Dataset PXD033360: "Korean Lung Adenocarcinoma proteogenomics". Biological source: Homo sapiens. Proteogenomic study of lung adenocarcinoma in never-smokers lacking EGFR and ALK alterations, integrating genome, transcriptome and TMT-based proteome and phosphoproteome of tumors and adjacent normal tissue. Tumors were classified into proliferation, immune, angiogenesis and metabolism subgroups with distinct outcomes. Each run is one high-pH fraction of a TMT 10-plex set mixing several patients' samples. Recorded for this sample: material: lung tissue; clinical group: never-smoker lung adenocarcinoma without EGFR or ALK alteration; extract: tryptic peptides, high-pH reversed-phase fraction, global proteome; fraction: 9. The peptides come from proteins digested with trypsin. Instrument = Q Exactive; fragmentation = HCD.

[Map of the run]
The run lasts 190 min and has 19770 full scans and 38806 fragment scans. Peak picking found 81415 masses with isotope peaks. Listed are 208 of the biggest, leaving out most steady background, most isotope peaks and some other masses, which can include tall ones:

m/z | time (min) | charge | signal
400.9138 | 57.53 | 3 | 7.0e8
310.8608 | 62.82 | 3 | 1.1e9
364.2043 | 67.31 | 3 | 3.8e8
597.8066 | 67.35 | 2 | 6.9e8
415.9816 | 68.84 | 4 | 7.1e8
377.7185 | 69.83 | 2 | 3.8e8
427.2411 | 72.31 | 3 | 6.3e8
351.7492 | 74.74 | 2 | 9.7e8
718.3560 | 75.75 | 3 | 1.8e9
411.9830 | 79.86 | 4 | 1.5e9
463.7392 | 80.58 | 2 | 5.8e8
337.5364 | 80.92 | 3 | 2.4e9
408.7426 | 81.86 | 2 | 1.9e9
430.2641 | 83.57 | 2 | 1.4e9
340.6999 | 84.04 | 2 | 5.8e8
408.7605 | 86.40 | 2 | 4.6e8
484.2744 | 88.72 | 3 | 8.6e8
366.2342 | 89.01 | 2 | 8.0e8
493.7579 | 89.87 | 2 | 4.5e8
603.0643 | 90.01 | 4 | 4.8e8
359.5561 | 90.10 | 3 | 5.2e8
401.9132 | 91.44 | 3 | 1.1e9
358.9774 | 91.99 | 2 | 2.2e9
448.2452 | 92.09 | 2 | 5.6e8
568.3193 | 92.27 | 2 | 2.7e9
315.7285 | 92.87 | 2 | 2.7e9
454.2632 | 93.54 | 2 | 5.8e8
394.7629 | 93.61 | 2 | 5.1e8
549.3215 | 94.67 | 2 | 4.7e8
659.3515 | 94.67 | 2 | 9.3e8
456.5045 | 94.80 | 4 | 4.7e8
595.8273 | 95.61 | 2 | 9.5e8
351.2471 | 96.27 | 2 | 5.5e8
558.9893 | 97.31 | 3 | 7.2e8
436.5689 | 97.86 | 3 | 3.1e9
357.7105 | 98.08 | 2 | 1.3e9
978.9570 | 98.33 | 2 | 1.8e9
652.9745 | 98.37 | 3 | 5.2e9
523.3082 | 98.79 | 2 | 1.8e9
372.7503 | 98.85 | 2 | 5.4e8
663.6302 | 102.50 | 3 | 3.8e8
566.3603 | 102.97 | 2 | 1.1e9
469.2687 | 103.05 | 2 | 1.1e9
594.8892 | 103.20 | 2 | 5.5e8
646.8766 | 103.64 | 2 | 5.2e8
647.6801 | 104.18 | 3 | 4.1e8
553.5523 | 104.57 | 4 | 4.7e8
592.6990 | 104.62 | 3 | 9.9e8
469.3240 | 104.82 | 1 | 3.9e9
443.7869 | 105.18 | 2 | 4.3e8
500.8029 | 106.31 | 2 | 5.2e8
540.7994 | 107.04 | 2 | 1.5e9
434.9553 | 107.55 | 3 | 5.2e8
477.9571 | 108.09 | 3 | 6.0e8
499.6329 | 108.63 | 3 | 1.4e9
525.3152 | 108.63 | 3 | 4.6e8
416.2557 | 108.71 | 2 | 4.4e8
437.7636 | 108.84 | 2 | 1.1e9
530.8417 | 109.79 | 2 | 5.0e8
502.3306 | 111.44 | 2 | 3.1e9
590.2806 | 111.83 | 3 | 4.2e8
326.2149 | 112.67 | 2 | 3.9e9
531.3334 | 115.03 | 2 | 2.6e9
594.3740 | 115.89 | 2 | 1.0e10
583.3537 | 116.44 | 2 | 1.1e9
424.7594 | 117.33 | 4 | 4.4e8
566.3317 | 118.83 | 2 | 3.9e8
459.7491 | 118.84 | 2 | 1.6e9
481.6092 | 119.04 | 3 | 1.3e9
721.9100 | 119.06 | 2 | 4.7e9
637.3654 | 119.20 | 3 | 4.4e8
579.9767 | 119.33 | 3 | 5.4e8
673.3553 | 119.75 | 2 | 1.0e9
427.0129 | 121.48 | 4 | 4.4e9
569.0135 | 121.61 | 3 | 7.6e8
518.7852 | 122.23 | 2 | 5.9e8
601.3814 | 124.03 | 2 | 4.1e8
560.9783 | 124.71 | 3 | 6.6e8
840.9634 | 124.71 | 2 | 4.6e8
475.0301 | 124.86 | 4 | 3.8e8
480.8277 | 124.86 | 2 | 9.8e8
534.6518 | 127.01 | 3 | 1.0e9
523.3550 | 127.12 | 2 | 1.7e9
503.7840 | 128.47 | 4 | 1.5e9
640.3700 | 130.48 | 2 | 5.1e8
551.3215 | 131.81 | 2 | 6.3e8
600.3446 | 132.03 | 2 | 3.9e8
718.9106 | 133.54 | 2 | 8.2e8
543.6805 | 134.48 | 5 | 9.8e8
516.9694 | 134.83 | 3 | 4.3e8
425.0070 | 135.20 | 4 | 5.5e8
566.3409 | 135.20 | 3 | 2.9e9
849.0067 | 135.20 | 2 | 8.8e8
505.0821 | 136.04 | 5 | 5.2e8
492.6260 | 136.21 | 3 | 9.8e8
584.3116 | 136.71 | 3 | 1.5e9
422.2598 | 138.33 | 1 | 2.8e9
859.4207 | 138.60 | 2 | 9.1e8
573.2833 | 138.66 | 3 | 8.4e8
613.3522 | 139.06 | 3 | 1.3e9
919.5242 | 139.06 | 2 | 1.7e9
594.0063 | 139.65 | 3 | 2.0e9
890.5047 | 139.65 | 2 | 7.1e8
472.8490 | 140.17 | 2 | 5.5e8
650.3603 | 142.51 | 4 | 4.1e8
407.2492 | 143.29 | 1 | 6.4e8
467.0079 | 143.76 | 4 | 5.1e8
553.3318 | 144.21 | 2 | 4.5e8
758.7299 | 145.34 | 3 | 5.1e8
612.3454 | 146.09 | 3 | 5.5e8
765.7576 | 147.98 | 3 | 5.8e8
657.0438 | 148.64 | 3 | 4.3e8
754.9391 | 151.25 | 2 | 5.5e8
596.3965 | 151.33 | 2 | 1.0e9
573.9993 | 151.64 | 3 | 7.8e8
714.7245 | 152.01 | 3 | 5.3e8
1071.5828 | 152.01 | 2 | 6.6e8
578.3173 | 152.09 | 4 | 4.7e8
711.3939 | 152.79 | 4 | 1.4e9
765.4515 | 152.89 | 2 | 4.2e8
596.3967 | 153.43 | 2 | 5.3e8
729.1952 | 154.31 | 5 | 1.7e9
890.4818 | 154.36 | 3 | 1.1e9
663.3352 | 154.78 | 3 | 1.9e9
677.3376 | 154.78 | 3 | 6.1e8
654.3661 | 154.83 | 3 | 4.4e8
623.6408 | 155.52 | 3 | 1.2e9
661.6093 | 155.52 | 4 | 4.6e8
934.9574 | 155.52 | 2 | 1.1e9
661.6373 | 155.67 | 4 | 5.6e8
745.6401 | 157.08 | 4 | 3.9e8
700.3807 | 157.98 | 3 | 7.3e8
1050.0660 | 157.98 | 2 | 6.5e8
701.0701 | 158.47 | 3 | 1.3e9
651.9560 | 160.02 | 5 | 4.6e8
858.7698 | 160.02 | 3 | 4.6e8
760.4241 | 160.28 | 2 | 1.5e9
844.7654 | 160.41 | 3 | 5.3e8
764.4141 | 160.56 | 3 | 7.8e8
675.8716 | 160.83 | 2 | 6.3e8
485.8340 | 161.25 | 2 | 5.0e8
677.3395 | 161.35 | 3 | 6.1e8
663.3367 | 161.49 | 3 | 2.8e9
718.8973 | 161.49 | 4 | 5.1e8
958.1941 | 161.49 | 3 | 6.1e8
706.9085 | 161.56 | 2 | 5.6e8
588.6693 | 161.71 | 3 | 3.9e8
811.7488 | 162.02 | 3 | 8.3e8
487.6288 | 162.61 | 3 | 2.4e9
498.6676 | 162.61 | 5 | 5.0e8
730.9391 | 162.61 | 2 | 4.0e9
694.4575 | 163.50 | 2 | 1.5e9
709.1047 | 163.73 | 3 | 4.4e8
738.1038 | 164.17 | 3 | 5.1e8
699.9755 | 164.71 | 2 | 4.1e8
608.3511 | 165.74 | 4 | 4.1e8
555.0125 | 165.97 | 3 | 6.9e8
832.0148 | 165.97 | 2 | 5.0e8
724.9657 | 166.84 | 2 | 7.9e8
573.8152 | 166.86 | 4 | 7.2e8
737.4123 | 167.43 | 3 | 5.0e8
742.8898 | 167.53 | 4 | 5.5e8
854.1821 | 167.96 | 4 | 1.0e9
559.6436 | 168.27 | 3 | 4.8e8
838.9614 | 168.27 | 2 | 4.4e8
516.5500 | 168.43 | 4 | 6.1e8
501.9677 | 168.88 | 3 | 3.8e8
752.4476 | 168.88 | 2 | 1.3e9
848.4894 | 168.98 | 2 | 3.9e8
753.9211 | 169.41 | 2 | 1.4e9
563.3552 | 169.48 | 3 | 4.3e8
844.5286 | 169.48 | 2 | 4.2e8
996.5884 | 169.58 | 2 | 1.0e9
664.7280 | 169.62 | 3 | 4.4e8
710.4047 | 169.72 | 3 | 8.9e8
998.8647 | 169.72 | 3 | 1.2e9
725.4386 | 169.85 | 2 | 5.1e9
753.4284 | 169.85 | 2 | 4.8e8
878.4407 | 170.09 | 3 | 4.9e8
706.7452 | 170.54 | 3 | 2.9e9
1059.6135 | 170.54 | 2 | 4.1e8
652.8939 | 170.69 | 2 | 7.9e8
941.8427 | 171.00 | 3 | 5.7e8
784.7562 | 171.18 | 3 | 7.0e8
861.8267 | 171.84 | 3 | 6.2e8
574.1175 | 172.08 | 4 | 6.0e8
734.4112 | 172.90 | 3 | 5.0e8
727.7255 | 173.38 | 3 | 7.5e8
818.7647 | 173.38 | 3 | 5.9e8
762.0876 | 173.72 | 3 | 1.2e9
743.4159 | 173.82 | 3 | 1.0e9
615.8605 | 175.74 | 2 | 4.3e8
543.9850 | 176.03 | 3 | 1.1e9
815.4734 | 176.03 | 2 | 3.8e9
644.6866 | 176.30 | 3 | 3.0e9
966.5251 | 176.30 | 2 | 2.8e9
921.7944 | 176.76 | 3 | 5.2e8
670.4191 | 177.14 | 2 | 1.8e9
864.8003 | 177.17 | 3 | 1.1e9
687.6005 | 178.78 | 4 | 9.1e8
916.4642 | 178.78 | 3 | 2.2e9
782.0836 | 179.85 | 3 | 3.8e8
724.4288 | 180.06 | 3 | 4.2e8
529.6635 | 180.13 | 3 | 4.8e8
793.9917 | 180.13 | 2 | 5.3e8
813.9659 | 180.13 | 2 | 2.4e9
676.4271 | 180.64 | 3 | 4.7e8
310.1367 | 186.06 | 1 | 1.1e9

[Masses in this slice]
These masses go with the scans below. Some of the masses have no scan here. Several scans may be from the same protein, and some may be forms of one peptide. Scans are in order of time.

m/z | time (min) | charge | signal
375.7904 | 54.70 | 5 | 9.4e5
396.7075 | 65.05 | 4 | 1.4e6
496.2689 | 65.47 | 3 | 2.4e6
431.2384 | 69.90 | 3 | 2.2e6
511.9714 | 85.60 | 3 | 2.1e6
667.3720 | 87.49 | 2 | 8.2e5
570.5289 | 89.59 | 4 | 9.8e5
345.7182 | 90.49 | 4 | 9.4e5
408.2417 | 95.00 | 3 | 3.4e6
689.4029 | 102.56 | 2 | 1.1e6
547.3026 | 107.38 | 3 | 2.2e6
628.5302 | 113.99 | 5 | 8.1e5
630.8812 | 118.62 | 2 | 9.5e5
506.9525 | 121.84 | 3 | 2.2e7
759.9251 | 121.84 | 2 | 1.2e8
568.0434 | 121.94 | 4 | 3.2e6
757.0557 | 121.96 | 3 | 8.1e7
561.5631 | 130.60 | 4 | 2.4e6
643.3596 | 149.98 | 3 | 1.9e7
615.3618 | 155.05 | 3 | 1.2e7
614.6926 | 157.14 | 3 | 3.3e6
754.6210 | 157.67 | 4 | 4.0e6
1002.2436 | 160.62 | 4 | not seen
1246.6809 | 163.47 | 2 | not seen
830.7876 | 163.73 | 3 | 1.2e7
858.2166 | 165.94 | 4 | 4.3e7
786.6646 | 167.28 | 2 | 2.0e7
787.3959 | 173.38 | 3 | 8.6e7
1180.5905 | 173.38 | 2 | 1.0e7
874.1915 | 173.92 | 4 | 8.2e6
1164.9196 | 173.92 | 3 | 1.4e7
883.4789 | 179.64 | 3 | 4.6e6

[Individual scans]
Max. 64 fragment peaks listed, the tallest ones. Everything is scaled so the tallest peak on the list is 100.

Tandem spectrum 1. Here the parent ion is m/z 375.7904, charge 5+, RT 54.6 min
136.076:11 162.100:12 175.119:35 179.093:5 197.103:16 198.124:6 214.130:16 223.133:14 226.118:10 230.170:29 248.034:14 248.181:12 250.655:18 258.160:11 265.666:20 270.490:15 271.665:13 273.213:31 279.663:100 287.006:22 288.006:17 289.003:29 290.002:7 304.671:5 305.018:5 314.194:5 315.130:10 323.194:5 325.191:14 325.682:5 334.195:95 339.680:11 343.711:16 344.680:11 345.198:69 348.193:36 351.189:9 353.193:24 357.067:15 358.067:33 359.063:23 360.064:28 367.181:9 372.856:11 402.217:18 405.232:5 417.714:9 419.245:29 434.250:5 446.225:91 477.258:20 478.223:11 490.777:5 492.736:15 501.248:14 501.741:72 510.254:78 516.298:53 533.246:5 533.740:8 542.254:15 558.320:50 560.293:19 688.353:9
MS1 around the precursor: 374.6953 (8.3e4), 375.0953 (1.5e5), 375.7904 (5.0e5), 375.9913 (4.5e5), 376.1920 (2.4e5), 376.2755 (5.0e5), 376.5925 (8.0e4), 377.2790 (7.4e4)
Peak labels:
136.076 imm(Y)
175.119 y1
230.170 tag ion
279.663 b3++
314.194 y2-NH3
315.130 internal QGE
339.680 b4-NH3++
345.198 b1
348.193 b4++
351.189 internal GRH
402.217 b2
446.225 y7-CH4SO++
477.258 y3-NH3
478.223 y7++
510.254 y8-CH4SO++
533.246 y8-H2O++
533.740 y8-NH3++
542.254 y8++
558.320 b3
Potential peptides:
1. [TMT6plex]-DGRHPQGEQM[Oxidation]YRR, 0.99
From: Plectin (PLEC, Q15149)

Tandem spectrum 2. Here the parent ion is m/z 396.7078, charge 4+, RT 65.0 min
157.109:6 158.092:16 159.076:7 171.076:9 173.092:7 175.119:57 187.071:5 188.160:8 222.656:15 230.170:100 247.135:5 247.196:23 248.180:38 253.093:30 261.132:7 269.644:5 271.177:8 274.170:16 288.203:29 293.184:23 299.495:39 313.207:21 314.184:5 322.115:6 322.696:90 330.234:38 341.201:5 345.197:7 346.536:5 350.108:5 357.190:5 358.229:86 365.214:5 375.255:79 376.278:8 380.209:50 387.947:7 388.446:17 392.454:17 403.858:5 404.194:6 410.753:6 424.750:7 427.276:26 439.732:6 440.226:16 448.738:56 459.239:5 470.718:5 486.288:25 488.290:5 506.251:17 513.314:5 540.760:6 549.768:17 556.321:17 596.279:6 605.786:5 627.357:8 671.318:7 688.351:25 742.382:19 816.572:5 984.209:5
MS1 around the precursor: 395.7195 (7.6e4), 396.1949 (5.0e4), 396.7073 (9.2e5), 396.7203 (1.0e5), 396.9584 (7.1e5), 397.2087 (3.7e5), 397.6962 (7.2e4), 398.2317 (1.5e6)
Peak labels:
157.109 y1-H2O
158.092 y1-NH3
159.076 internal DA-CO
175.119 y1
187.071 internal DA
222.656 y3++
230.170 tag ion
253.093 internal DH
271.177 y2-NH3
288.203 y2
299.495 y7+++
314.184 y5-NH3++
322.696 y5++
330.234 a1
357.190 internal AER
358.229 b1
380.209 y6++
392.454 p-NH3++++
427.276 y3-NH3
439.732 y7-H2O++
440.226 y7-NH3++
448.738 y7++
470.718 b6++
486.288 b2
506.251 y8++
540.760 y9-H2O++
549.768 y9++
556.321 y4-NH3
627.357 y5-NH3
671.318 b4-NH3
688.351 b4
742.382 y6-NH3
Potential peptides:
1. [TMT6plex]-QQSDHDAERLR, 0.99
From: Plectin (PLEC, Q15149)

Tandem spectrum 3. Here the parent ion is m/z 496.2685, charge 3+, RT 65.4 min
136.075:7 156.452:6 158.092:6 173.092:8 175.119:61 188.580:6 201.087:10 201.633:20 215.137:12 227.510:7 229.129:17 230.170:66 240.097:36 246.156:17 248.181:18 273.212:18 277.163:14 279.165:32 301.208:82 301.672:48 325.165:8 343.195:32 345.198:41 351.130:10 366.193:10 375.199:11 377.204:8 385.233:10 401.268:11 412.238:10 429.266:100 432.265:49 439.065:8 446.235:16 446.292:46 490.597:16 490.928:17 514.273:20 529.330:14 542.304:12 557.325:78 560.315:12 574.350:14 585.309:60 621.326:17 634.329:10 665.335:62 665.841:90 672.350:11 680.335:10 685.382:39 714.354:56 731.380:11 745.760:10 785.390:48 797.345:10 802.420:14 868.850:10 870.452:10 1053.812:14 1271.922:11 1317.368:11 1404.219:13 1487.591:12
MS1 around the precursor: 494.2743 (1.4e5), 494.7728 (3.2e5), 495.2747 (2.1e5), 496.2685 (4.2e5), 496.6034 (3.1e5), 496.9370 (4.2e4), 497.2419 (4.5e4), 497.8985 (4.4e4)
Peak labels:
158.092 y1-NH3
173.092 internal AE-CO
175.119 y1
201.087 internal AE
201.633 y3++
229.129 y2-NH3
230.170 tag ion
246.156 y2
273.212 a1
301.208 b1
301.672 y5++
366.193 y6++
385.233 y3-NH3
401.268 a2
412.238 b2-NH3
429.266 b2
490.597 p-NH3+++
490.928 p-NH3+++ M+1
514.273 y4-NH3
529.330 a3
557.325 b3
585.309 y5-NH3
621.326 b9++
685.382 b4
714.354 y6-NH3
731.380 y6
785.390 y7-NH3
802.420 y7
Potential peptides:
1. [TMT6plex]-AQQQAEAERAR, 0.99
From: Plectin (PLEC, Q15149)

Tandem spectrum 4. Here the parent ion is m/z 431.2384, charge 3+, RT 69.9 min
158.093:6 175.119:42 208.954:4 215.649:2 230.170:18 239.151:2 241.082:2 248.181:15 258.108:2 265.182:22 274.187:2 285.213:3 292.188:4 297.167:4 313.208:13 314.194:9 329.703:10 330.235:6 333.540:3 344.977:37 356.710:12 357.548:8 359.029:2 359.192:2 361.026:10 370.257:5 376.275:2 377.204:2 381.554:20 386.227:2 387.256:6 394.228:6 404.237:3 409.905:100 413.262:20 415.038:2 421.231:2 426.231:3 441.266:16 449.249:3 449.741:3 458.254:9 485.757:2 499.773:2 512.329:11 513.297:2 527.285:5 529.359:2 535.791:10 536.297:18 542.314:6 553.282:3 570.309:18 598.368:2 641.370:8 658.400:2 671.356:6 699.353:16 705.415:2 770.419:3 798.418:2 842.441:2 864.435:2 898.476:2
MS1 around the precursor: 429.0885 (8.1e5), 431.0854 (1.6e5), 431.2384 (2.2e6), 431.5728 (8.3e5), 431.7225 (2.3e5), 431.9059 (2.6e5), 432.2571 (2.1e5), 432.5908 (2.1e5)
Peak labels:
158.093 y1-NH3
175.119 y1
215.649 y3++
230.170 tag ion
265.182 y4++
313.208 y2-H2O
314.194 y2-NH3
329.703 y5++
377.204 b1
394.228 y6++
409.905 p-CH4SO+++
413.262 y3-NH3
441.266 b2-CH4SO
449.249 y7-H2O++
449.741 y7-NH3++
458.254 y7++
512.329 y4-NH3
529.359 y4
570.309 b3-CH4SO
641.370 y5-NH3
658.400 y5
699.353 b4-CH4SO
770.419 y6-NH3
798.418 b5-CH4SO
898.476 y7-NH3
Potential peptides:
1. [TMT6plex]-M[Oxidation]QEEVVRR, 0.99
From: Plectin (PLEC, Q15149)

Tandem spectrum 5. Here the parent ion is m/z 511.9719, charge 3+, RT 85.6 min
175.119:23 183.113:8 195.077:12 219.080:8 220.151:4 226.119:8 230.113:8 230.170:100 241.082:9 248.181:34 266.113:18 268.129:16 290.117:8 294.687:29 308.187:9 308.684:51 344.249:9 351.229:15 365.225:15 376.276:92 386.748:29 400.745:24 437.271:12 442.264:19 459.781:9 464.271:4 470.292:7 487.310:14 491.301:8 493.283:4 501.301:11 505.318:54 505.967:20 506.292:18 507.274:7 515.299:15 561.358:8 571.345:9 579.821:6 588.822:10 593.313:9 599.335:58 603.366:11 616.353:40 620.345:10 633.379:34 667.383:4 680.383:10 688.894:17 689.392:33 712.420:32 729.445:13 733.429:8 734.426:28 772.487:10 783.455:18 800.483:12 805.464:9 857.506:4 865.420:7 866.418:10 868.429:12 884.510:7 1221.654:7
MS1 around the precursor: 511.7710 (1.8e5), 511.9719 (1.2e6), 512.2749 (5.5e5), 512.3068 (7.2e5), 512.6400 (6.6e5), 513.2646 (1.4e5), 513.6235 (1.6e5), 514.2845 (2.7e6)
Peak labels:
230.113 internal TQ
230.170 tag ion
308.187 y3-H2O++
308.684 b3++
365.225 b4++
376.276 y1
400.745 b5++
442.264 b6-H2O++
459.781 y6++
470.292 b2-NH3
487.310 y2-H2O
505.318 y2
505.967 p-H2O+++
506.292 p-NH3+++
515.299 b7++
579.821 b8++
599.335 b3-NH3
616.353 b3
633.379 y3
712.420 b4-NH3
729.445 b4
734.426 y4
772.487 a5
783.455 b5-NH3
800.483 b5
805.464 y5
884.510 b6-NH3
Potential peptides:
1. [TMT6plex]-RTELATQEK[TMT6plex], 0.99
From: Plectin (PLEC, Q15149)

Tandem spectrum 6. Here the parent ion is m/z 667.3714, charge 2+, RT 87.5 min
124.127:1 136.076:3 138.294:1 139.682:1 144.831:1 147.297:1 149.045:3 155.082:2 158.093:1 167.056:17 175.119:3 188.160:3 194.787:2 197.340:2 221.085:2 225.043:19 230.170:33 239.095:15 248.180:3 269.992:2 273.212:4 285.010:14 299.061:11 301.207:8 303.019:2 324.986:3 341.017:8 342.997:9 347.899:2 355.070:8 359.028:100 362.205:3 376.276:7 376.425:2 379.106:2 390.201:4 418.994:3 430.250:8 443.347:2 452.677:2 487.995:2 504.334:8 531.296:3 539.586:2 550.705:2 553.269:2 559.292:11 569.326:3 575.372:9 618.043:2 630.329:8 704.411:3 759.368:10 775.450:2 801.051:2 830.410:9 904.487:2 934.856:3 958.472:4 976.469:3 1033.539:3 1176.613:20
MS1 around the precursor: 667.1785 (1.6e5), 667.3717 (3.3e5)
Peak labels:
230.170 tag ion
273.212 a1
301.207 b1
376.276 y1
430.250 b2
504.334 y2
531.296 a3
559.292 b3
575.372 y3
630.329 b4
704.411 y4
759.368 b5
775.450 y5
830.410 b6
904.487 y6
958.472 b7
1033.539 y7
Potential peptides:
1. [TMT6plex]-AEEAEAQK[TMT6plex], 0.99
From: Plectin (PLEC, Q15149)

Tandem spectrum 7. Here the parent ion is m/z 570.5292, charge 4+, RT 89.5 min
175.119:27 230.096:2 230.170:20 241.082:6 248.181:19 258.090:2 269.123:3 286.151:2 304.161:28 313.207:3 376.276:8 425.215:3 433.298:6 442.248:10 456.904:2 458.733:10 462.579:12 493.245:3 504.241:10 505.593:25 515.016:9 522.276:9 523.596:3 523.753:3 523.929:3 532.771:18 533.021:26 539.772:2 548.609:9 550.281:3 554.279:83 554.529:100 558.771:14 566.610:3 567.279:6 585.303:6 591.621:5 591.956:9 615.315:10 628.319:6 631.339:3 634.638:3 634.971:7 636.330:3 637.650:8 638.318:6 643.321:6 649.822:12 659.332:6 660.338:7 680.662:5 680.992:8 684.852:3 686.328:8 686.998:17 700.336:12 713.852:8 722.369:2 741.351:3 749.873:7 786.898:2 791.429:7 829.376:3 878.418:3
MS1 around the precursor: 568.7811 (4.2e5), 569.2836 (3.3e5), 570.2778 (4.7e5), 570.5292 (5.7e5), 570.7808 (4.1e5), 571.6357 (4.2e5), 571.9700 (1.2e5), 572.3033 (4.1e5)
Peak labels:
175.119 y1
230.170 tag ion
286.151 y2-H2O
304.161 y2
442.248 b2-CH4SO
458.733 y7++
462.579 y11+++
504.241 y4
505.593 y12+++
548.609 y13+++
554.279 p-CH4SO++++
554.529 p-CH4SO++++ M+1
558.771 y9++
591.621 y14+++
591.956 y14+++ M+1
615.315 y10++
634.638 y15+++
634.971 y15+++ M+1
643.321 y5-NH3
660.338 y5
684.852 y11-NH3++
700.336 b4-CH4SO
829.376 b5-CH4SO
878.418 y14-NH3++
Potential peptides:
1. [TMT6plex]-M[Oxidation]EEEERLAEQQRAEER with an M+1 precursor, 0.99
From: Plectin (PLEC, Q15149)

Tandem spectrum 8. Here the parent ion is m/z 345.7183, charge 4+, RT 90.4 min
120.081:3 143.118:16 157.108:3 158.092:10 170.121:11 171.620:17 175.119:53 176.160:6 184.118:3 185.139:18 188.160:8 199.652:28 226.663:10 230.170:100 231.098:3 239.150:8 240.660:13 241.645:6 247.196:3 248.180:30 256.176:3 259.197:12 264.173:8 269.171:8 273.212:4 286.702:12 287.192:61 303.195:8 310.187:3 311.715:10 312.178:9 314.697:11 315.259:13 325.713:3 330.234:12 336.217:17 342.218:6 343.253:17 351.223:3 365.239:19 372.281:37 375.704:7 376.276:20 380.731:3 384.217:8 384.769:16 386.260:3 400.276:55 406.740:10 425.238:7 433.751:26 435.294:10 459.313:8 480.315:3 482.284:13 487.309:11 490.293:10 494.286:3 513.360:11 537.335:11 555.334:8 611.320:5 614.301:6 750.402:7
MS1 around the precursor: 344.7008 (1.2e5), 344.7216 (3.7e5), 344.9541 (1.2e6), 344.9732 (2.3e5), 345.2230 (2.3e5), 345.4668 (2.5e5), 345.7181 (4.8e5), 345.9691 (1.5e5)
Peak labels:
157.108 y1-H2O
158.092 y1-NH3
175.119 y1
230.170 tag ion
241.645 y4++
259.197 a1
287.192 b1
372.281 a2
375.704 y6-NH3++
384.217 y6++
384.769 b5++
400.276 b2
425.238 y7-NH3++
433.751 y7++
482.284 y4
490.293 y8++
513.360 b3
611.320 y5
750.402 y6-NH3
Potential peptides:
1. [TMT6plex]-GLIVREHGIR with an M+1 precursor, 0.99
From: Plectin (PLEC, Q15149) (or a close relative)

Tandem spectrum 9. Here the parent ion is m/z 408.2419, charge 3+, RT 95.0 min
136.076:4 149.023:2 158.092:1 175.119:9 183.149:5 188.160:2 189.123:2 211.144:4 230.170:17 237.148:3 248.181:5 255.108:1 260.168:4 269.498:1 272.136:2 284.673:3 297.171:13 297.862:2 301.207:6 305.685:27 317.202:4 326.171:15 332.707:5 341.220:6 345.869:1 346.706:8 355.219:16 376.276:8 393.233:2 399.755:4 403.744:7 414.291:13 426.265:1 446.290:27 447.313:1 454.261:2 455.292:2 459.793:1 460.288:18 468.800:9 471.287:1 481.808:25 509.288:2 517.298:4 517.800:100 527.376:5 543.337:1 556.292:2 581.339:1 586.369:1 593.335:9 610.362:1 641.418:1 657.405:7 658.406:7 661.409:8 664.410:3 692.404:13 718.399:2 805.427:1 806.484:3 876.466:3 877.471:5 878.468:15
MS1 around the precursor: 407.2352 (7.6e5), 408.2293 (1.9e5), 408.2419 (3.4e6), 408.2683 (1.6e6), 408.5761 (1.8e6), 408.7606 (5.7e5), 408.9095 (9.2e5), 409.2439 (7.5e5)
Peak labels:
183.149 internal PL-CO
189.123 y2
211.144 internal PL
230.170 tag ion
297.171 b3-NH3++
305.685 b3++
317.202 b1
326.171 internal PLD
346.706 b4-NH3++
355.219 b4++
393.233 internal HRV
403.744 b5++
426.265 a2
454.261 b2
460.288 b6++
509.288 b7-NH3++
517.800 b7++
593.335 b3-NH3
610.362 b3
692.404 b4-NH3
806.484 b5
Potential peptides:
1. [TMT6plex]-SHRVPLDVA, 0.99
From: Plectin (PLEC, Q15149)

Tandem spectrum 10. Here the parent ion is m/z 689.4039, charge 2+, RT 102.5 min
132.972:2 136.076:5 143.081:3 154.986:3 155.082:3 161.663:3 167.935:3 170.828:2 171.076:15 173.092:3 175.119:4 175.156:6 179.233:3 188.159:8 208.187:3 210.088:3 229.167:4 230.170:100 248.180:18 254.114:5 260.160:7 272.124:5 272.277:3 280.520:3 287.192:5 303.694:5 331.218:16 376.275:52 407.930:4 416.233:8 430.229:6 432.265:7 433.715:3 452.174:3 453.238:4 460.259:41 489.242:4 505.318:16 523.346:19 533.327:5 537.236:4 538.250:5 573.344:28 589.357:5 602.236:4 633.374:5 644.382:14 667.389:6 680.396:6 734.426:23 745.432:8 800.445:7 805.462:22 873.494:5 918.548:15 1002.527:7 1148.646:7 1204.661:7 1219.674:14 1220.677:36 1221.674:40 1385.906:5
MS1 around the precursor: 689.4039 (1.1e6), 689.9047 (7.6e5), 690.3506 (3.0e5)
Relative to scan 5, this peptide measures about 156.10 Da lighter. Shared peaks include that scan's y1, y2, y3, y4 and y5. Shifted by that mass: scan 5's b3 to 460.259 (b2 here), b4 to 573.344 (b3 here), b5 to 644.382 (b4 here).
Peak labels:
230.170 tag ion
331.218 b1
376.275 y1
432.265 a2
460.259 b2
505.318 y2
573.344 b3
633.374 y3
644.382 b4
680.396 p-H2O++
734.426 y4
745.432 b5
805.462 y5
873.494 b6
918.548 y6
1002.527 b7
Potential peptides:
1. [TMT6plex]-TELATQEK[TMT6plex], 0.99
From: Plectin (PLEC, Q15149)

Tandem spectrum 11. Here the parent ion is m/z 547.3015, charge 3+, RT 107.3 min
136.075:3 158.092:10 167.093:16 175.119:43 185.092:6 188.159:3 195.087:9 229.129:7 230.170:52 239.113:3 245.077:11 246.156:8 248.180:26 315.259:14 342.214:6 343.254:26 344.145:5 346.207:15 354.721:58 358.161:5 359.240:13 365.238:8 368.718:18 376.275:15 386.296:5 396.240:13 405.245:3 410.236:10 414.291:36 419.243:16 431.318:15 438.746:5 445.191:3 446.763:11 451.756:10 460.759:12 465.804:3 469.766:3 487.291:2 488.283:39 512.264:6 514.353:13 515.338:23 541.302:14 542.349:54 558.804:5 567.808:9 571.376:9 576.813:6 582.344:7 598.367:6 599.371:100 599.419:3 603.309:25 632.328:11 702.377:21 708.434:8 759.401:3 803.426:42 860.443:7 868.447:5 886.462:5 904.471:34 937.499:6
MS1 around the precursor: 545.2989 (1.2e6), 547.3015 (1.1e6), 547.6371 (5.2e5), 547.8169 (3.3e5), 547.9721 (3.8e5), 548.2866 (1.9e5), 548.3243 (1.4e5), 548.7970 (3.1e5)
Peak labels:
158.092 y1-NH3
167.093 internal GH-CO
175.119 y1
195.087 internal GH
229.129 y2-NH3
230.170 tag ion
239.113 internal HT
245.077 internal DE
246.156 y2
315.259 a1
342.214 y3-NH3
343.254 b1
344.145 internal VDE
358.161 internal DEL
359.240 y3
368.718 b5++
386.296 a2
410.236 b6-H2O++
414.291 b2
419.243 b6++
445.191 internal TVDE
460.759 b7-H2O++
469.766 b7++
488.283 y4
512.264 y9-H2O++
514.353 a3
541.302 p-H2O+++
542.349 b3
567.808 b9-H2O++
571.376 a4
576.813 b9++
582.344 b4-NH3
599.371 b4
603.309 y5
632.328 b10-H2O++
702.377 y6
803.426 y7
886.462 y8-H2O
904.471 y8
Potential peptides:
1. [TMT6plex]-LAQGHTTVDELAR, 0.99
From: Plectin (PLEC, Q15149)

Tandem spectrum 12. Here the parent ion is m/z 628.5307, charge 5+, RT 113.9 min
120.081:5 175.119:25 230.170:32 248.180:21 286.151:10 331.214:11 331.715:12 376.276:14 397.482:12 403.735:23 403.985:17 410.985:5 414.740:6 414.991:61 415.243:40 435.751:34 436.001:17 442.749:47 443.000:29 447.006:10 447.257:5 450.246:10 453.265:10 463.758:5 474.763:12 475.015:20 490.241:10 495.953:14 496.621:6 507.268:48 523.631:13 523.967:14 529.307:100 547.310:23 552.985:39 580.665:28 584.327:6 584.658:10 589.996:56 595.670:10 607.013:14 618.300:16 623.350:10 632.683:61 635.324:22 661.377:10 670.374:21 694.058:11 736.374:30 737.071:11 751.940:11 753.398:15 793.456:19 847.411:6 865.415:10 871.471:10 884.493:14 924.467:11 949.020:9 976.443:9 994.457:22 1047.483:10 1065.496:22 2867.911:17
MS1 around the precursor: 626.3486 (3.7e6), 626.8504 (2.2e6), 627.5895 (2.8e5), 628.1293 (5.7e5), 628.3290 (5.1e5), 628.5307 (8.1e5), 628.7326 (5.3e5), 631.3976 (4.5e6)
Peak labels:
120.081 imm(F)
175.119 y1
230.170 tag ion
286.151 y2-NH3
450.246 y3
453.265 b7+++
490.241 y4-NH3
495.953 b8+++
507.268 y4
618.300 y5-NH3
635.324 y5
736.374 y6
847.411 y7-H2O
865.415 y7
976.443 y8-H2O
994.457 y8
1047.483 y9-H2O
1065.496 y9
Potential peptides:
1. [TMT6plex]-RLQEDK[TMT6plex]EQM[Oxidation]AQQLAEETQGFQR with an M+1 precursor, 0.90
From: Plectin (PLEC, Q15149)

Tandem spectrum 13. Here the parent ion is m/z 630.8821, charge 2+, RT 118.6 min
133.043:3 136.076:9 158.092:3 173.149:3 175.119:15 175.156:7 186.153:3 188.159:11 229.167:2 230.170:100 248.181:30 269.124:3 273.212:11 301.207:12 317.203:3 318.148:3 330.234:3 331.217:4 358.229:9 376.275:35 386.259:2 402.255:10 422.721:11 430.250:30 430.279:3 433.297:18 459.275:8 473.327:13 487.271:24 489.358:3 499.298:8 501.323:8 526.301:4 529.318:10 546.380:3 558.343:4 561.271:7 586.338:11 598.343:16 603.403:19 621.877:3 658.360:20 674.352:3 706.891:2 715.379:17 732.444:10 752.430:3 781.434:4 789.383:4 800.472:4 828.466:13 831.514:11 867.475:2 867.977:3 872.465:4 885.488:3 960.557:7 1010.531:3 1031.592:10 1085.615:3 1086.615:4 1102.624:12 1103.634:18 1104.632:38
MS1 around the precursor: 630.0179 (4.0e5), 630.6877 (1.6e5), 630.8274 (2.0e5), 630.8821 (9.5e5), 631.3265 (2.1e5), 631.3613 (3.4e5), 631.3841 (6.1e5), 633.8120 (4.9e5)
Peak labels:
230.170 tag ion
273.212 a1
301.207 b1
376.275 y1
402.255 a2
430.250 b2
433.297 y2
501.323 a3
529.318 b3
546.380 y3
603.403 y4
621.877 p-H2O++
658.360 b4
715.379 b5
732.444 y5
800.472 a6
828.466 b6
831.514 y6
867.475 b7-H2O
885.488 b7
960.557 y7
Potential peptides:
1. [TMT6plex]-AEVEGLGK[TMT6plex], 0.99
From: Plectin (PLEC, Q15149)

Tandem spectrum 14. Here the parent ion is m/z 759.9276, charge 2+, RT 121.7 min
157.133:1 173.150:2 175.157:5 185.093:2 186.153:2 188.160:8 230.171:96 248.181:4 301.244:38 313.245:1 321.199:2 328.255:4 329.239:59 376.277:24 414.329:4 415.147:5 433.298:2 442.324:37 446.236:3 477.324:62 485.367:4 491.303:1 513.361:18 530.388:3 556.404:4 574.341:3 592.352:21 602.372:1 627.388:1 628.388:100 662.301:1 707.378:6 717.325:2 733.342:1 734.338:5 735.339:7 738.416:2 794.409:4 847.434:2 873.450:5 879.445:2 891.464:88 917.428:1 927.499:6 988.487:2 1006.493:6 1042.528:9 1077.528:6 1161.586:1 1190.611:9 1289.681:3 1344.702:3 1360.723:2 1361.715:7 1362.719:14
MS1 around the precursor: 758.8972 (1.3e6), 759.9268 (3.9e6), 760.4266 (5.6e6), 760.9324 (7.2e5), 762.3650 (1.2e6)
Peak labels:
185.093 internal PS
230.171 tag ion
301.244 a1
329.239 b1
376.277 y1
414.329 a2
415.147 internal DPSD
442.324 b2
446.236 y6++
477.324 y2
485.367 a3
513.361 b3
574.341 y3-H2O
592.352 y3
628.388 b4
707.378 y4
794.409 y5
873.450 y6-H2O
891.464 y6
927.499 b7
988.487 y7-H2O
1006.493 y7
1042.528 b8
1077.528 y8
1190.611 y9
Potential peptides:
1. [TMT6plex]-VLADPSDDTK[TMT6plex], 0.99
From: Plectin (PLEC, Q15149) (or a close relative)

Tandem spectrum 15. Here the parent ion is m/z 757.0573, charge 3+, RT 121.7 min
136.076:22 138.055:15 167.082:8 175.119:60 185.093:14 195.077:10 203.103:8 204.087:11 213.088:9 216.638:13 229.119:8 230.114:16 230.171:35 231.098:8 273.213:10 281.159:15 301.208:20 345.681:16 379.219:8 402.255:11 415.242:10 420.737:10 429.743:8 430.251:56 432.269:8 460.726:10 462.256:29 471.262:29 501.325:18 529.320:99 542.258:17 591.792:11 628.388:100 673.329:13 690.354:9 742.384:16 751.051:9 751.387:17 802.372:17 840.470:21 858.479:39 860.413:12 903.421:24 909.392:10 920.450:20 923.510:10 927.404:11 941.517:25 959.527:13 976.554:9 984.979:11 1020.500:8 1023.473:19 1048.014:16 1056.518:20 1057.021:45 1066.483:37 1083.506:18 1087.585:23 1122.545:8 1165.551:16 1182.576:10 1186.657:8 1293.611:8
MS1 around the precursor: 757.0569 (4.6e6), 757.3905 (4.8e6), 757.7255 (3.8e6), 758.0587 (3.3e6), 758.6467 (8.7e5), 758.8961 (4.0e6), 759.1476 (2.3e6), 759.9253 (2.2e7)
Peak labels:
136.076 imm(Y)
175.119 y1
185.093 internal TT-H2O
203.103 internal TT
213.088 internal ET-H2O
216.638 y3++
229.119 internal EV
230.114 internal TQ
230.171 tag ion
231.098 internal ET
273.213 a1
281.159 y4++
301.208 b1
345.681 y5++
402.255 a2
415.242 y3-NH3
430.251 b2
432.269 y3
460.726 y7++
501.325 a3
529.320 b3
542.258 y8++
591.792 y9++
628.388 b4
673.329 y5-NH3
690.354 y5
751.051 p-H2O+++
751.387 p-NH3+++
802.372 y6-NH3
840.470 b6-H2O
858.479 b6
903.421 y7-NH3
920.450 y7
941.517 b7-H2O
959.527 b7
984.979 y16++
1066.483 y8-NH3
1083.506 y8
1087.585 b8
1165.551 y9-NH3
1182.576 y9
1186.657 b9
1293.611 y10-NH3
Potential peptides:
1. [TMT6plex]-AEVVETTQVYTEEETRR, 0.99
From: Plectin (PLEC, Q15149)

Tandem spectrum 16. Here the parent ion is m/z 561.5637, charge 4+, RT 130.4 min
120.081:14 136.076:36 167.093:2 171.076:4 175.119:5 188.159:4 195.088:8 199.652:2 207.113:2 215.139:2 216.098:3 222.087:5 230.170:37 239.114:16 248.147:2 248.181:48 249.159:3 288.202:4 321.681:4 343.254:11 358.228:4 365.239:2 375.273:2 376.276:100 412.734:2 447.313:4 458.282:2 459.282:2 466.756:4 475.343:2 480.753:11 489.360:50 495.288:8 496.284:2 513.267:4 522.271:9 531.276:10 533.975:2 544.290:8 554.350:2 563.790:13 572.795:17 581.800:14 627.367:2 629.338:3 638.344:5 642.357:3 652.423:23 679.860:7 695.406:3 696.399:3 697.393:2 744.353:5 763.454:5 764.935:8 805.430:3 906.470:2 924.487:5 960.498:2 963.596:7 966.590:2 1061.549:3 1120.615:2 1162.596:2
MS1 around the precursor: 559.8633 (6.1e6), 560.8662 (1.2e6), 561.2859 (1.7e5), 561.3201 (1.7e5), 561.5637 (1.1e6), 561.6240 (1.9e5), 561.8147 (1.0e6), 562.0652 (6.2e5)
Peak labels:
136.076 imm(Y)
215.139 internal LT
216.098 internal SQ
230.170 tag ion
376.276 y1
480.753 b6++
489.360 y2
522.271 b7-H2O++
531.276 b7++
572.795 b8-H2O++
581.800 b8++
629.338 b9-H2O++
638.344 b9++
652.423 y3
679.860 b10-H2O++
763.454 y4-NH3
960.498 b6
1061.549 b7
1162.596 b8
Potential peptides:
1. [TMT6plex]-THYSELTTLTSQYIK[TMT6plex], 0.99
From: Plectin (PLEC, Q15149)

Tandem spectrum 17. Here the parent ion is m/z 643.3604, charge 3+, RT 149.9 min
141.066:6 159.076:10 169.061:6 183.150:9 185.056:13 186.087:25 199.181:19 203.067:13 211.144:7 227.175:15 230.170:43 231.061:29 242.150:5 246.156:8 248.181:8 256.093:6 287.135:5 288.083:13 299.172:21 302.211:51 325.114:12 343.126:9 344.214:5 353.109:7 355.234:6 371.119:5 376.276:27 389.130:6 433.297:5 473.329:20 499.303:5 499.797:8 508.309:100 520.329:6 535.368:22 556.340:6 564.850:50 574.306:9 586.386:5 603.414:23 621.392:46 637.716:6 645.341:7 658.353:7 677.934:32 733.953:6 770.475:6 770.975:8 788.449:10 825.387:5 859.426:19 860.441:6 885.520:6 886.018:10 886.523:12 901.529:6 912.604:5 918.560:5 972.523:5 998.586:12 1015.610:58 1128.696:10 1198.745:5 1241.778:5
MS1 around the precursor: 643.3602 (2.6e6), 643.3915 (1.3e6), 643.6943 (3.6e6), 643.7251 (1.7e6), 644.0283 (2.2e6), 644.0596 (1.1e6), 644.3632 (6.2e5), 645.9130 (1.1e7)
Peak labels:
141.066 internal GT-H2O
159.076 internal GT
183.150 internal LP-CO
186.087 internal GQ
199.181 internal LL-CO
203.067 a2
211.144 internal LP
227.175 internal LL
230.170 tag ion
231.061 b2
242.150 internal QL
287.135 internal TGQ
288.083 b3
299.172 internal GQL
302.211 y3++
355.234 internal QLL
371.119 b4-H2O
376.276 y1
389.130 b4
499.303 y7-H2O++
499.797 y7-NH3++
508.309 y7++
556.340 y8-NH3++
564.850 y8++
586.386 y3-NH3
603.414 y3
621.392 y9++
677.934 y10++
770.475 y12++
770.975 y12++ M+1
788.449 y5-NH3
901.529 y6-NH3
918.560 y6
998.586 y7-NH3
1015.610 y7
1128.696 y8
1241.778 y9
Potential peptides:
1. DDGTGQLLLPLSDARK[TMT6plex], 0.99
From: Plectin (PLEC, Q15149)

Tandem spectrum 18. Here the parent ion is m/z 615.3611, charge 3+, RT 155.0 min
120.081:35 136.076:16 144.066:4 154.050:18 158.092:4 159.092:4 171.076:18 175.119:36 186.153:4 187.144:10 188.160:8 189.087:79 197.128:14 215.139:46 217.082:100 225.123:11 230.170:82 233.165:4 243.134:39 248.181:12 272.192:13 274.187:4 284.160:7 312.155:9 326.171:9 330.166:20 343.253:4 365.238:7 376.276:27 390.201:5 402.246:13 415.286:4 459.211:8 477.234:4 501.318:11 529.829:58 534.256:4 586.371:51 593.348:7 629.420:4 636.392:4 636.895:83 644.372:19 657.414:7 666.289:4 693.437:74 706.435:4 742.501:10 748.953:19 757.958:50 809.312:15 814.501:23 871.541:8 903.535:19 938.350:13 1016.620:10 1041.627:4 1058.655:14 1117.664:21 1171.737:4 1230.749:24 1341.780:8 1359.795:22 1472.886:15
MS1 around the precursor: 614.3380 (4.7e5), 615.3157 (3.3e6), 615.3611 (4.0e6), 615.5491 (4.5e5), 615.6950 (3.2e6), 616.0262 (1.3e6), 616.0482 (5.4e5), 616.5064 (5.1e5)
Peak labels:
158.092 y1-NH3
175.119 y1
187.144 internal LT-CO
189.087 a2
197.128 internal LT-H2O
215.139 internal LT
217.082 b2
225.123 internal EL-H2O
230.170 tag ion
243.134 internal EL
274.187 y2
312.155 b3-H2O
330.166 b3
402.246 y3
415.286 internal GK[TMT6plex]
459.211 b4
501.318 y6++
529.829 y7++
586.371 y8++
629.420 internal TLGK[TMT6plex]
636.895 y9++
644.372 y5
657.414 internal GK[TMT6plex]LE
693.437 y10++
748.953 y11-H2O++
757.958 y11++
814.501 y12++
1041.627 y7-NH3
1058.655 y7
1171.737 y8
Potential peptides:
1. SELELTLGK[TMT6plex]LEQVR, 0.99
From: Plectin (PLEC, Q15149)

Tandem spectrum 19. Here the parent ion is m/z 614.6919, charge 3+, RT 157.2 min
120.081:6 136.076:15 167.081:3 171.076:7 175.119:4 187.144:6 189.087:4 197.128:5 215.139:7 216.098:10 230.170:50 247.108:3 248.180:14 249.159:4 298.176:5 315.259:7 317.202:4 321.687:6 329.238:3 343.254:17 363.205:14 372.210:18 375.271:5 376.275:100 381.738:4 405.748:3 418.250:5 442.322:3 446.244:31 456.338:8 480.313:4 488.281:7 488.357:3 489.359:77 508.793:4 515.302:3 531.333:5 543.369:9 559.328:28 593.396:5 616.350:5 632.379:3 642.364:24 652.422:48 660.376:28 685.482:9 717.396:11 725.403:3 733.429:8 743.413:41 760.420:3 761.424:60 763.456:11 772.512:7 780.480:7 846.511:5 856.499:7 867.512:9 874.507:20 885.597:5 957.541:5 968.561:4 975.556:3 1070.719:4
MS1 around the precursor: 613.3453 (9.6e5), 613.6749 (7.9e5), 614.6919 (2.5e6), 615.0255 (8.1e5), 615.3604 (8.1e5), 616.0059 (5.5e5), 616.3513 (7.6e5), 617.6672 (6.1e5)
Compared with scan 16, this peptide measures about 401.17 Da lighter. Recurring here: scan 16's y1, y2 and y3. Shifted by that mass: that scan's b6 to 559.328 (b3 here), b7 to 660.376 (b4 here), b8 to 761.424 (b5 here).
Peak labels:
136.076 imm(Y)
171.076 internal TS-H2O
187.144 internal LT-CO
189.087 internal TS
197.128 internal LT-H2O
215.139 internal LT
216.098 internal SQ
230.170 tag ion
317.202 b1
376.275 y1
418.250 a2
446.244 b2
489.359 y2
531.333 a3
559.328 b3
632.379 a4
652.422 y3
660.376 b4
733.429 a5
743.413 b5-H2O
761.424 b5
763.456 y4-NH3
780.480 y4
846.511 a6
856.499 b6-H2O
867.512 y5
874.507 b6
957.541 b7-H2O
968.561 y6
975.556 b7
Potential peptides:
1. [TMT6plex]-SELTTLTSQYIK[TMT6plex], 0.99
From: Plectin (PLEC, Q15149)

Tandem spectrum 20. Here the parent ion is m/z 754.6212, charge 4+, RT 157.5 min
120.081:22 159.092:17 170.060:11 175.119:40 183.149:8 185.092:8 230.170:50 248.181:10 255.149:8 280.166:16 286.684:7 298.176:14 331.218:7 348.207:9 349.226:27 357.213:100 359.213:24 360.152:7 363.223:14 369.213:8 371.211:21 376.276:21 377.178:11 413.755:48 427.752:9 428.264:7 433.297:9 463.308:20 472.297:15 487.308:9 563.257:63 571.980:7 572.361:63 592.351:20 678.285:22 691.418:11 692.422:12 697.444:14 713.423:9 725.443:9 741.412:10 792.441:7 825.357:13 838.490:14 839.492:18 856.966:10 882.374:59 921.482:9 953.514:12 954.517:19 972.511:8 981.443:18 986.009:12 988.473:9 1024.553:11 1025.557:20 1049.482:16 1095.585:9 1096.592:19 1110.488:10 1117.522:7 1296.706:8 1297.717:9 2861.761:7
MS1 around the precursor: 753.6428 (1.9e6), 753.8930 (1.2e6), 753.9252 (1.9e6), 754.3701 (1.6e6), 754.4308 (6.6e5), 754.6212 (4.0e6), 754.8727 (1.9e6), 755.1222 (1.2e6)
Peak labels:
120.081 imm(F)
159.092 imm(W)
175.119 y1
230.170 tag ion
331.218 a1
359.213 b1
360.152 y3-NH3
377.178 y3
472.297 b2
563.257 y4
678.285 y5
741.412 b4-CH4SO
825.357 y6
882.374 y7
981.443 y8
1049.482 y15++
1110.488 y9
Potential peptides:
1. [TMT6plex]-ELM[Oxidation]WLNEK[TMT6plex]EEEEVGFDWSDR, 0.90
From: Plectin (PLEC, Q15149)

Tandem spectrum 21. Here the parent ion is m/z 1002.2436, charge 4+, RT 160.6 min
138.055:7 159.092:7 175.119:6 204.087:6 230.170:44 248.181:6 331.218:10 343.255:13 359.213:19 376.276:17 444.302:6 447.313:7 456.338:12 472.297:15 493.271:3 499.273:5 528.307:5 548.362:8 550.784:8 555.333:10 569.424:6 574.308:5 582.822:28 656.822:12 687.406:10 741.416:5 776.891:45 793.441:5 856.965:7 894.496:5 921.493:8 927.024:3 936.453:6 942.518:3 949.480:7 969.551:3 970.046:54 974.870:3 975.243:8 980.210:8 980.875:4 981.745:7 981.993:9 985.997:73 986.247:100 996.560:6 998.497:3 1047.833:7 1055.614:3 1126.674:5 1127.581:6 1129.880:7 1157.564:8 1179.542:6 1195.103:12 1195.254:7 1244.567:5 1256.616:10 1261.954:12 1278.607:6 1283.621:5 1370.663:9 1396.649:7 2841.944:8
Peak labels:
159.092 imm(W)
230.170 tag ion
331.218 a1
359.213 b1
376.276 y1
444.302 a2
447.313 y2
472.297 b2
548.362 y3
555.333 b3-CH4SO
574.308 y8-NH3++
582.822 y8++
741.416 b4-CH4SO
776.891 y11++
793.441 y5
894.496 y6
936.453 y14++
985.997 p-CH4SO++++
986.247 p-CH4SO++++ M+1
1179.542 y18++
Potential peptides:
1. [TMT6plex]-ELM[Oxidation]WLNEK[TMT6plex]EEEEVGFDWSDRNTNMTAK[TMT6plex] with an M+1 precursor, 0.50
2. [TMT6plex]-ELM[Oxidation]WLN[Deamidated]EK[TMT6plex]EEEEVGFDWSDRNTNMTAK[TMT6plex], 0.35
3. none of these, 0.15
The extra dalton could be deamidation or an isotope peak.
From: Plectin (PLEC, Q15149)

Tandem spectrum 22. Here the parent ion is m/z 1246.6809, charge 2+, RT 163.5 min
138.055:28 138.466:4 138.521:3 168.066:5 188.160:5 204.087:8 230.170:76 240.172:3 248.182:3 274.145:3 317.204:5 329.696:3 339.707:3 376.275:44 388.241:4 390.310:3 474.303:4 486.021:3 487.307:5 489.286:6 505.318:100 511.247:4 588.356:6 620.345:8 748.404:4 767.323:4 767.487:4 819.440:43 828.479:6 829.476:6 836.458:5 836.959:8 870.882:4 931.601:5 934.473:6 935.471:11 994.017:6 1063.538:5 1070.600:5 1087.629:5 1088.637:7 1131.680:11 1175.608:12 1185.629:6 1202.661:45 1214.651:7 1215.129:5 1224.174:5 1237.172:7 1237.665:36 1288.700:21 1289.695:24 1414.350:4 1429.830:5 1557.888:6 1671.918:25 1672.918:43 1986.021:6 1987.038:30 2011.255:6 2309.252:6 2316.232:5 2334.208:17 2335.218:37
Peak labels:
230.170 tag ion
317.204 b1
376.275 y1
388.241 b2
487.307 y2-H2O
489.286 b3
505.318 y2
588.356 b4
620.345 y3
748.404 y4
819.440 y5
828.479 b6-NH3
829.476 b6-NH3 M+1
836.458 b13++
836.959 b13++ M+1
934.473 y6
935.471 y6 M+1
1070.600 b8-NH3
1087.629 b8
1088.637 b8 M+1
1175.608 y8
1185.629 b9-NH3
1202.661 b9
1237.172 p-NH3++
1237.665 p-NH3++ M+1
1288.700 y9
1289.695 y9 M+1
1671.918 b13
1672.918 b13 M+1
1986.021 b16
1987.038 b16 M+1
Potential peptides:
1. [TMT6plex]-SATVTRLEDLLQDAQDEK[TMT6plex] with an M+2 precursor, 0.99
From: Plectin (PLEC, Q15149)

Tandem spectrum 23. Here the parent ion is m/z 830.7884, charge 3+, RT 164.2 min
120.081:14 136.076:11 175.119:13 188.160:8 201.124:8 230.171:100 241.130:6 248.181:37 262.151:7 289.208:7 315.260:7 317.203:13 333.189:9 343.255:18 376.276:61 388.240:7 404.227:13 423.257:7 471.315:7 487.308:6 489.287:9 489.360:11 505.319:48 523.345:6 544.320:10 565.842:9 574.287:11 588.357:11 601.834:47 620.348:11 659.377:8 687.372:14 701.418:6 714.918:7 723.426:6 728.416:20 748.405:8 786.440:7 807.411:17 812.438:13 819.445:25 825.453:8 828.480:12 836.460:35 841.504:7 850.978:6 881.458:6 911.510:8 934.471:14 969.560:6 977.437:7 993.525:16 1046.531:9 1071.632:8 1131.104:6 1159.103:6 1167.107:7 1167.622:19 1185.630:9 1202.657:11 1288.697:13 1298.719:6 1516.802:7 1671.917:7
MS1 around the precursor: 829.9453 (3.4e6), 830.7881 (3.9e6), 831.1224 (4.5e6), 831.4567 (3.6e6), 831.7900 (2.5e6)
Peak labels:
201.124 internal TV
230.171 tag ion
289.208 a1
317.203 b1
376.276 y1
388.240 b2
423.257 b6++
487.308 y2-H2O
489.287 b3
505.319 y2
544.320 b8++
588.357 b4
601.834 b9++
620.348 y3
714.918 b11++
748.405 y4
819.445 y5
828.480 b6-NH3
836.460 b13++
934.471 y6
993.525 b16++
1185.630 b9-NH3
1202.657 b9
1288.697 y9
1298.719 b10-NH3
1671.917 b13
Potential peptides:
1. [TMT6plex]-SATVTRLEDLLQDAQDEK[TMT6plex], 0.99
From: Plectin (PLEC, Q15149)

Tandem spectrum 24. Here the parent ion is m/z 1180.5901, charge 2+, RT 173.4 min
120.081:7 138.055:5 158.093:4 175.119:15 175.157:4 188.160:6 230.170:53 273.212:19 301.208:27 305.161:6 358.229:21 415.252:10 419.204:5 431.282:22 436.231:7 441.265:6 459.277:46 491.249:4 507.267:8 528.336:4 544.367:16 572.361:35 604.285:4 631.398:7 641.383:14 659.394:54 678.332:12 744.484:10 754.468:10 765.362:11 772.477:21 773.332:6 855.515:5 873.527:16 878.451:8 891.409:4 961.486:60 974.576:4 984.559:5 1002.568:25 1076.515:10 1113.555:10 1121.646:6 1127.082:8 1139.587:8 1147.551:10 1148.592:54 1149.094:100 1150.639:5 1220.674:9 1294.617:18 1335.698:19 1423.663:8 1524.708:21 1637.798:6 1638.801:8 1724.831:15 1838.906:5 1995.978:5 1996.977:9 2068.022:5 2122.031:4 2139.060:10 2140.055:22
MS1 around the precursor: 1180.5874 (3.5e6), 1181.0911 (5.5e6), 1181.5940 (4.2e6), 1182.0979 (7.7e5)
Peak labels:
120.081 imm(F)
158.093 y1-NH3
175.119 y1
230.170 tag ion
273.212 a1
301.208 b1
305.161 y2-NH3
358.229 b2
419.204 y4-NH3
431.282 a3
436.231 y4
441.265 b3-H2O
459.277 b3
491.249 internal ITEF
507.267 y5
544.367 a4
572.361 b4
604.285 y6-NH3
631.398 a5
641.383 b5-H2O
659.394 b5
678.332 y7
744.484 a6
754.468 b6-H2O
765.362 y8
772.477 b6
855.515 b7-H2O
873.527 b7
878.451 y9
961.486 y10-CH4SO
974.576 a8
984.559 b8-H2O
1002.568 b8
1076.515 y11-CH4SO
1147.551 y12-CH4SO
1148.592 p-CH4SO++
1149.094 p-CH4SO++ M+1
1220.674 b10
1294.617 y13-CH4SO
1335.698 b11
1423.663 y14-CH4SO
1524.708 y15-CH4SO
1637.798 y16-CH4SO
1638.801 y16-CH4SO M+1
1724.831 y17-CH4SO
1995.978 y20-CH4SO
1996.977 y20-CH4SO M+1
Potential peptides:
1. [TMT6plex]-AGTLSITEFADM[Oxidation]LSGNAGGFR, 0.99
From: Plectin (PLEC, Q15149)

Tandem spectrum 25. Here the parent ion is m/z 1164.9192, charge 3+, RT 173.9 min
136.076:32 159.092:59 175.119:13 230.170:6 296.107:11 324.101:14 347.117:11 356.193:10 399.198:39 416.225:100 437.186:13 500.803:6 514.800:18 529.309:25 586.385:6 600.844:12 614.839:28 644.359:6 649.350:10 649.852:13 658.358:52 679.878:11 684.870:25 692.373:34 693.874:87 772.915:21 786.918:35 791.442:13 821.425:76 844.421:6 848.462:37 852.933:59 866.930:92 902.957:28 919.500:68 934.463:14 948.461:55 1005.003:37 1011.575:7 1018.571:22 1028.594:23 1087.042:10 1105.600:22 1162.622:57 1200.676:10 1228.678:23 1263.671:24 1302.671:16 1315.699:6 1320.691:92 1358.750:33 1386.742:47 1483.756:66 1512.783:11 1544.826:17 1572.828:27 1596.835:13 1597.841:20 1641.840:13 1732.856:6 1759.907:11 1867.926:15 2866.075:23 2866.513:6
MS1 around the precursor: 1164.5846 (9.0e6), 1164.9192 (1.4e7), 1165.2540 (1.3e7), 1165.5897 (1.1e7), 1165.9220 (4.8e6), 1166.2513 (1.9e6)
Peak labels:
136.076 imm(Y)
159.092 imm(W)
175.119 y1
230.170 tag ion
296.107 internal C[Carbamidomethyl]Y-CO
324.101 internal C[Carbamidomethyl]Y
347.117 internal WC[Carbamidomethyl]
399.198 y4-NH3
416.225 y4
437.186 internal C[Carbamidomethyl]YL
514.800 b7++
529.309 y5
586.385 b3
614.839 b9++
649.350 b10-H2O++
649.852 b10-H2O++ M+1
658.358 b10++
684.870 b11-H2O++
692.373 y6
693.874 b11++
786.918 b12++
791.442 y7
848.462 y8
866.930 b13++
919.500 y9
948.461 b14++
1005.003 b15++
1011.575 b7-NH3
1018.571 y10
1028.594 b7
1105.600 y11
1162.622 y12
1200.676 a9
1228.678 b9
1263.671 y13
1302.671 y14-H2O
1315.699 b10
1320.691 y14
1358.750 a11
1386.742 b11
1483.756 y15
1544.826 a12
1572.828 b12
1596.835 y16
1597.841 y16 M+1
1732.856 b13
1759.907 y17
Potential peptides:
1. [TMT6plex]-SLREALEAESAWC[Carbamidomethyl]YLYGTGSVAGVYLPGSR with an M+1 precursor, 0.99
From: Plectin (PLEC, Q15149)

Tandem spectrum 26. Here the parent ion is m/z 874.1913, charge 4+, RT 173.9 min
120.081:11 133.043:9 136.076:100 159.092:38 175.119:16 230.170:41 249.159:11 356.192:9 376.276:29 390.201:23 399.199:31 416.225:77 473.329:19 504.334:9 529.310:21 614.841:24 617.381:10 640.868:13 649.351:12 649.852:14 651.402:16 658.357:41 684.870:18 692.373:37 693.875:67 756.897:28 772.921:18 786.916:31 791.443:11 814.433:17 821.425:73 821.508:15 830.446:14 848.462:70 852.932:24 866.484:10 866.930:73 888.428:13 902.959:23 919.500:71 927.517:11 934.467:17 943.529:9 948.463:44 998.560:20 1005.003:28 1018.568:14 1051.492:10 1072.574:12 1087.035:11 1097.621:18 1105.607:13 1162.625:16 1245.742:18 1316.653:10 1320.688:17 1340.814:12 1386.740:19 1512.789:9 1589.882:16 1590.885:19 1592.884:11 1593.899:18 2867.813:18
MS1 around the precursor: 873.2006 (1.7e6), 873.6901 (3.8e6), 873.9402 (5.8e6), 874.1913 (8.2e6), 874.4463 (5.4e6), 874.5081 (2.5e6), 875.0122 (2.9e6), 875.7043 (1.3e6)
Peak labels:
133.043 imm(C(cam))
136.076 imm(Y)
159.092 imm(W)
175.119 y1
230.170 tag ion
399.199 y4-NH3
416.225 y4
529.310 y5
614.841 b9++
649.351 b10-H2O++
649.852 b10-H2O++ M+1
658.357 b10++
684.870 b11-H2O++
692.373 y6
693.875 b11++
786.916 b12++
791.443 y7
830.446 y8-H2O
848.462 y8
866.930 b13++
919.500 y9
948.463 b14++
1005.003 b15++
1018.568 y10
1105.607 y11
1162.625 y12
1320.688 y14
1386.740 b11
Potential peptides:
1. [TMT6plex]-SLREALEAESAWC[Carbamidomethyl]YLYGTGSVAGVYLPGSR with an M+2 precursor, 0.99
From: Plectin (PLEC, Q15149)

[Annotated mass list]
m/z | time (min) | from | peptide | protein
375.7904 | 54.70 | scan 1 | [TMT6plex]-DGRHPQGEQM[Oxidation]YRR | PLEC
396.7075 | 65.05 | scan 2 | [TMT6plex]-QQSDHDAERLR | PLEC
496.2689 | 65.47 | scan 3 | [TMT6plex]-AQQQAEAERAR | PLEC
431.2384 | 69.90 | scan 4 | [TMT6plex]-M[Oxidation]QEEVVRR | PLEC
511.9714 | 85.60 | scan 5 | [TMT6plex]-RTELATQEK[TMT6plex] | PLEC
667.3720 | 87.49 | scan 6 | [TMT6plex]-AEEAEAQK[TMT6plex] | PLEC
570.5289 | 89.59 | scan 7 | [TMT6plex]-M[Oxidation]EEEERLAEQQRAEER with an M+1 precursor | PLEC
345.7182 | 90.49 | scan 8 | [TMT6plex]-GLIVREHGIR with an M+1 precursor | PLEC (or a close relative)
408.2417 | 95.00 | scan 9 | [TMT6plex]-SHRVPLDVA | PLEC
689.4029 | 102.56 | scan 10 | [TMT6plex]-TELATQEK[TMT6plex] | PLEC
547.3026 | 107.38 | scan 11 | [TMT6plex]-LAQGHTTVDELAR | PLEC
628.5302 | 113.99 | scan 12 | [TMT6plex]-RLQEDK[TMT6plex]EQM[Oxidation]AQQLAEETQGFQR with an M+1 precursor | PLEC
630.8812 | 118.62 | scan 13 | [TMT6plex]-AEVEGLGK[TMT6plex] | PLEC
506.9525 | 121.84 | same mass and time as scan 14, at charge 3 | [TMT6plex]-VLADPSDDTK[TMT6plex] | PLEC (or a close relative)
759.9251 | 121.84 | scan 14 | [TMT6plex]-VLADPSDDTK[TMT6plex] | PLEC (or a close relative)
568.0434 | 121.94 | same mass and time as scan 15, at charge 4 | [TMT6plex]-AEVVETTQVYTEEETRR | PLEC
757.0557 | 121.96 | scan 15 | [TMT6plex]-AEVVETTQVYTEEETRR | PLEC
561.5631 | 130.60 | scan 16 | [TMT6plex]-THYSELTTLTSQYIK[TMT6plex] | PLEC
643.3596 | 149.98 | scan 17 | DDGTGQLLLPLSDARK[TMT6plex] | PLEC
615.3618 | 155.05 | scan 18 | SELELTLGK[TMT6plex]LEQVR | PLEC
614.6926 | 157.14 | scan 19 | [TMT6plex]-SELTTLTSQYIK[TMT6plex] | PLEC
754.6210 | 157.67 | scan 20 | [TMT6plex]-ELM[Oxidation]WLNEK[TMT6plex]EEEEVGFDWSDR | PLEC
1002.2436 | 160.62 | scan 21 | [TMT6plex]-ELM[Oxidation]WLNEK[TMT6plex]EEEEVGFDWSDRNTNMTAK[TMT6plex] with an M+1 precursor (uncertain) | PLEC
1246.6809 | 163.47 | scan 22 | [TMT6plex]-SATVTRLEDLLQDAQDEK[TMT6plex] with an M+2 precursor | PLEC
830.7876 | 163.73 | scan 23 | [TMT6plex]-SATVTRLEDLLQDAQDEK[TMT6plex] | PLEC
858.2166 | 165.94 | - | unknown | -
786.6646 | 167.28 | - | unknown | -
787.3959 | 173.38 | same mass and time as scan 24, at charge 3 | [TMT6plex]-AGTLSITEFADM[Oxidation]LSGNAGGFR | PLEC
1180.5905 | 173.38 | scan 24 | [TMT6plex]-AGTLSITEFADM[Oxidation]LSGNAGGFR | PLEC
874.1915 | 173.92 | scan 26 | [TMT6plex]-SLREALEAESAWC[Carbamidomethyl]YLYGTGSVAGVYLPGSR with an M+2 precursor | PLEC
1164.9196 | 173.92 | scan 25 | [TMT6plex]-SLREALEAESAWC[Carbamidomethyl]YLYGTGSVAGVYLPGSR with an M+1 precursor | PLEC
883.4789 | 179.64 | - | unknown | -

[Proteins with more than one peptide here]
- Scans 1, 2, 3, 4, 5, 6, 7, 8, 9, 10, 11, 12, 13, 14, 15, 16, 17, 18, 19, 20, 21, 22, 23, 24, 25 and 26: 24 peptides of Plectin (PLEC, Q15149). These scans cover residues 598-610, 765-791, 891-908, 1168-1175, 1202-1215, 1458-1472, 1481-1496, 1534-1541, 1619-1626, 1751-1761, 2482-2503, 2556-2564, 2576-2586, 2809-2821, 2932-2941, 2979-2988, 3286-3294, 3686-3702, 3809-3838, 4004-4019 and 4361-4381 of its 4684 residues. 2 of the peptides could also come from a close relative.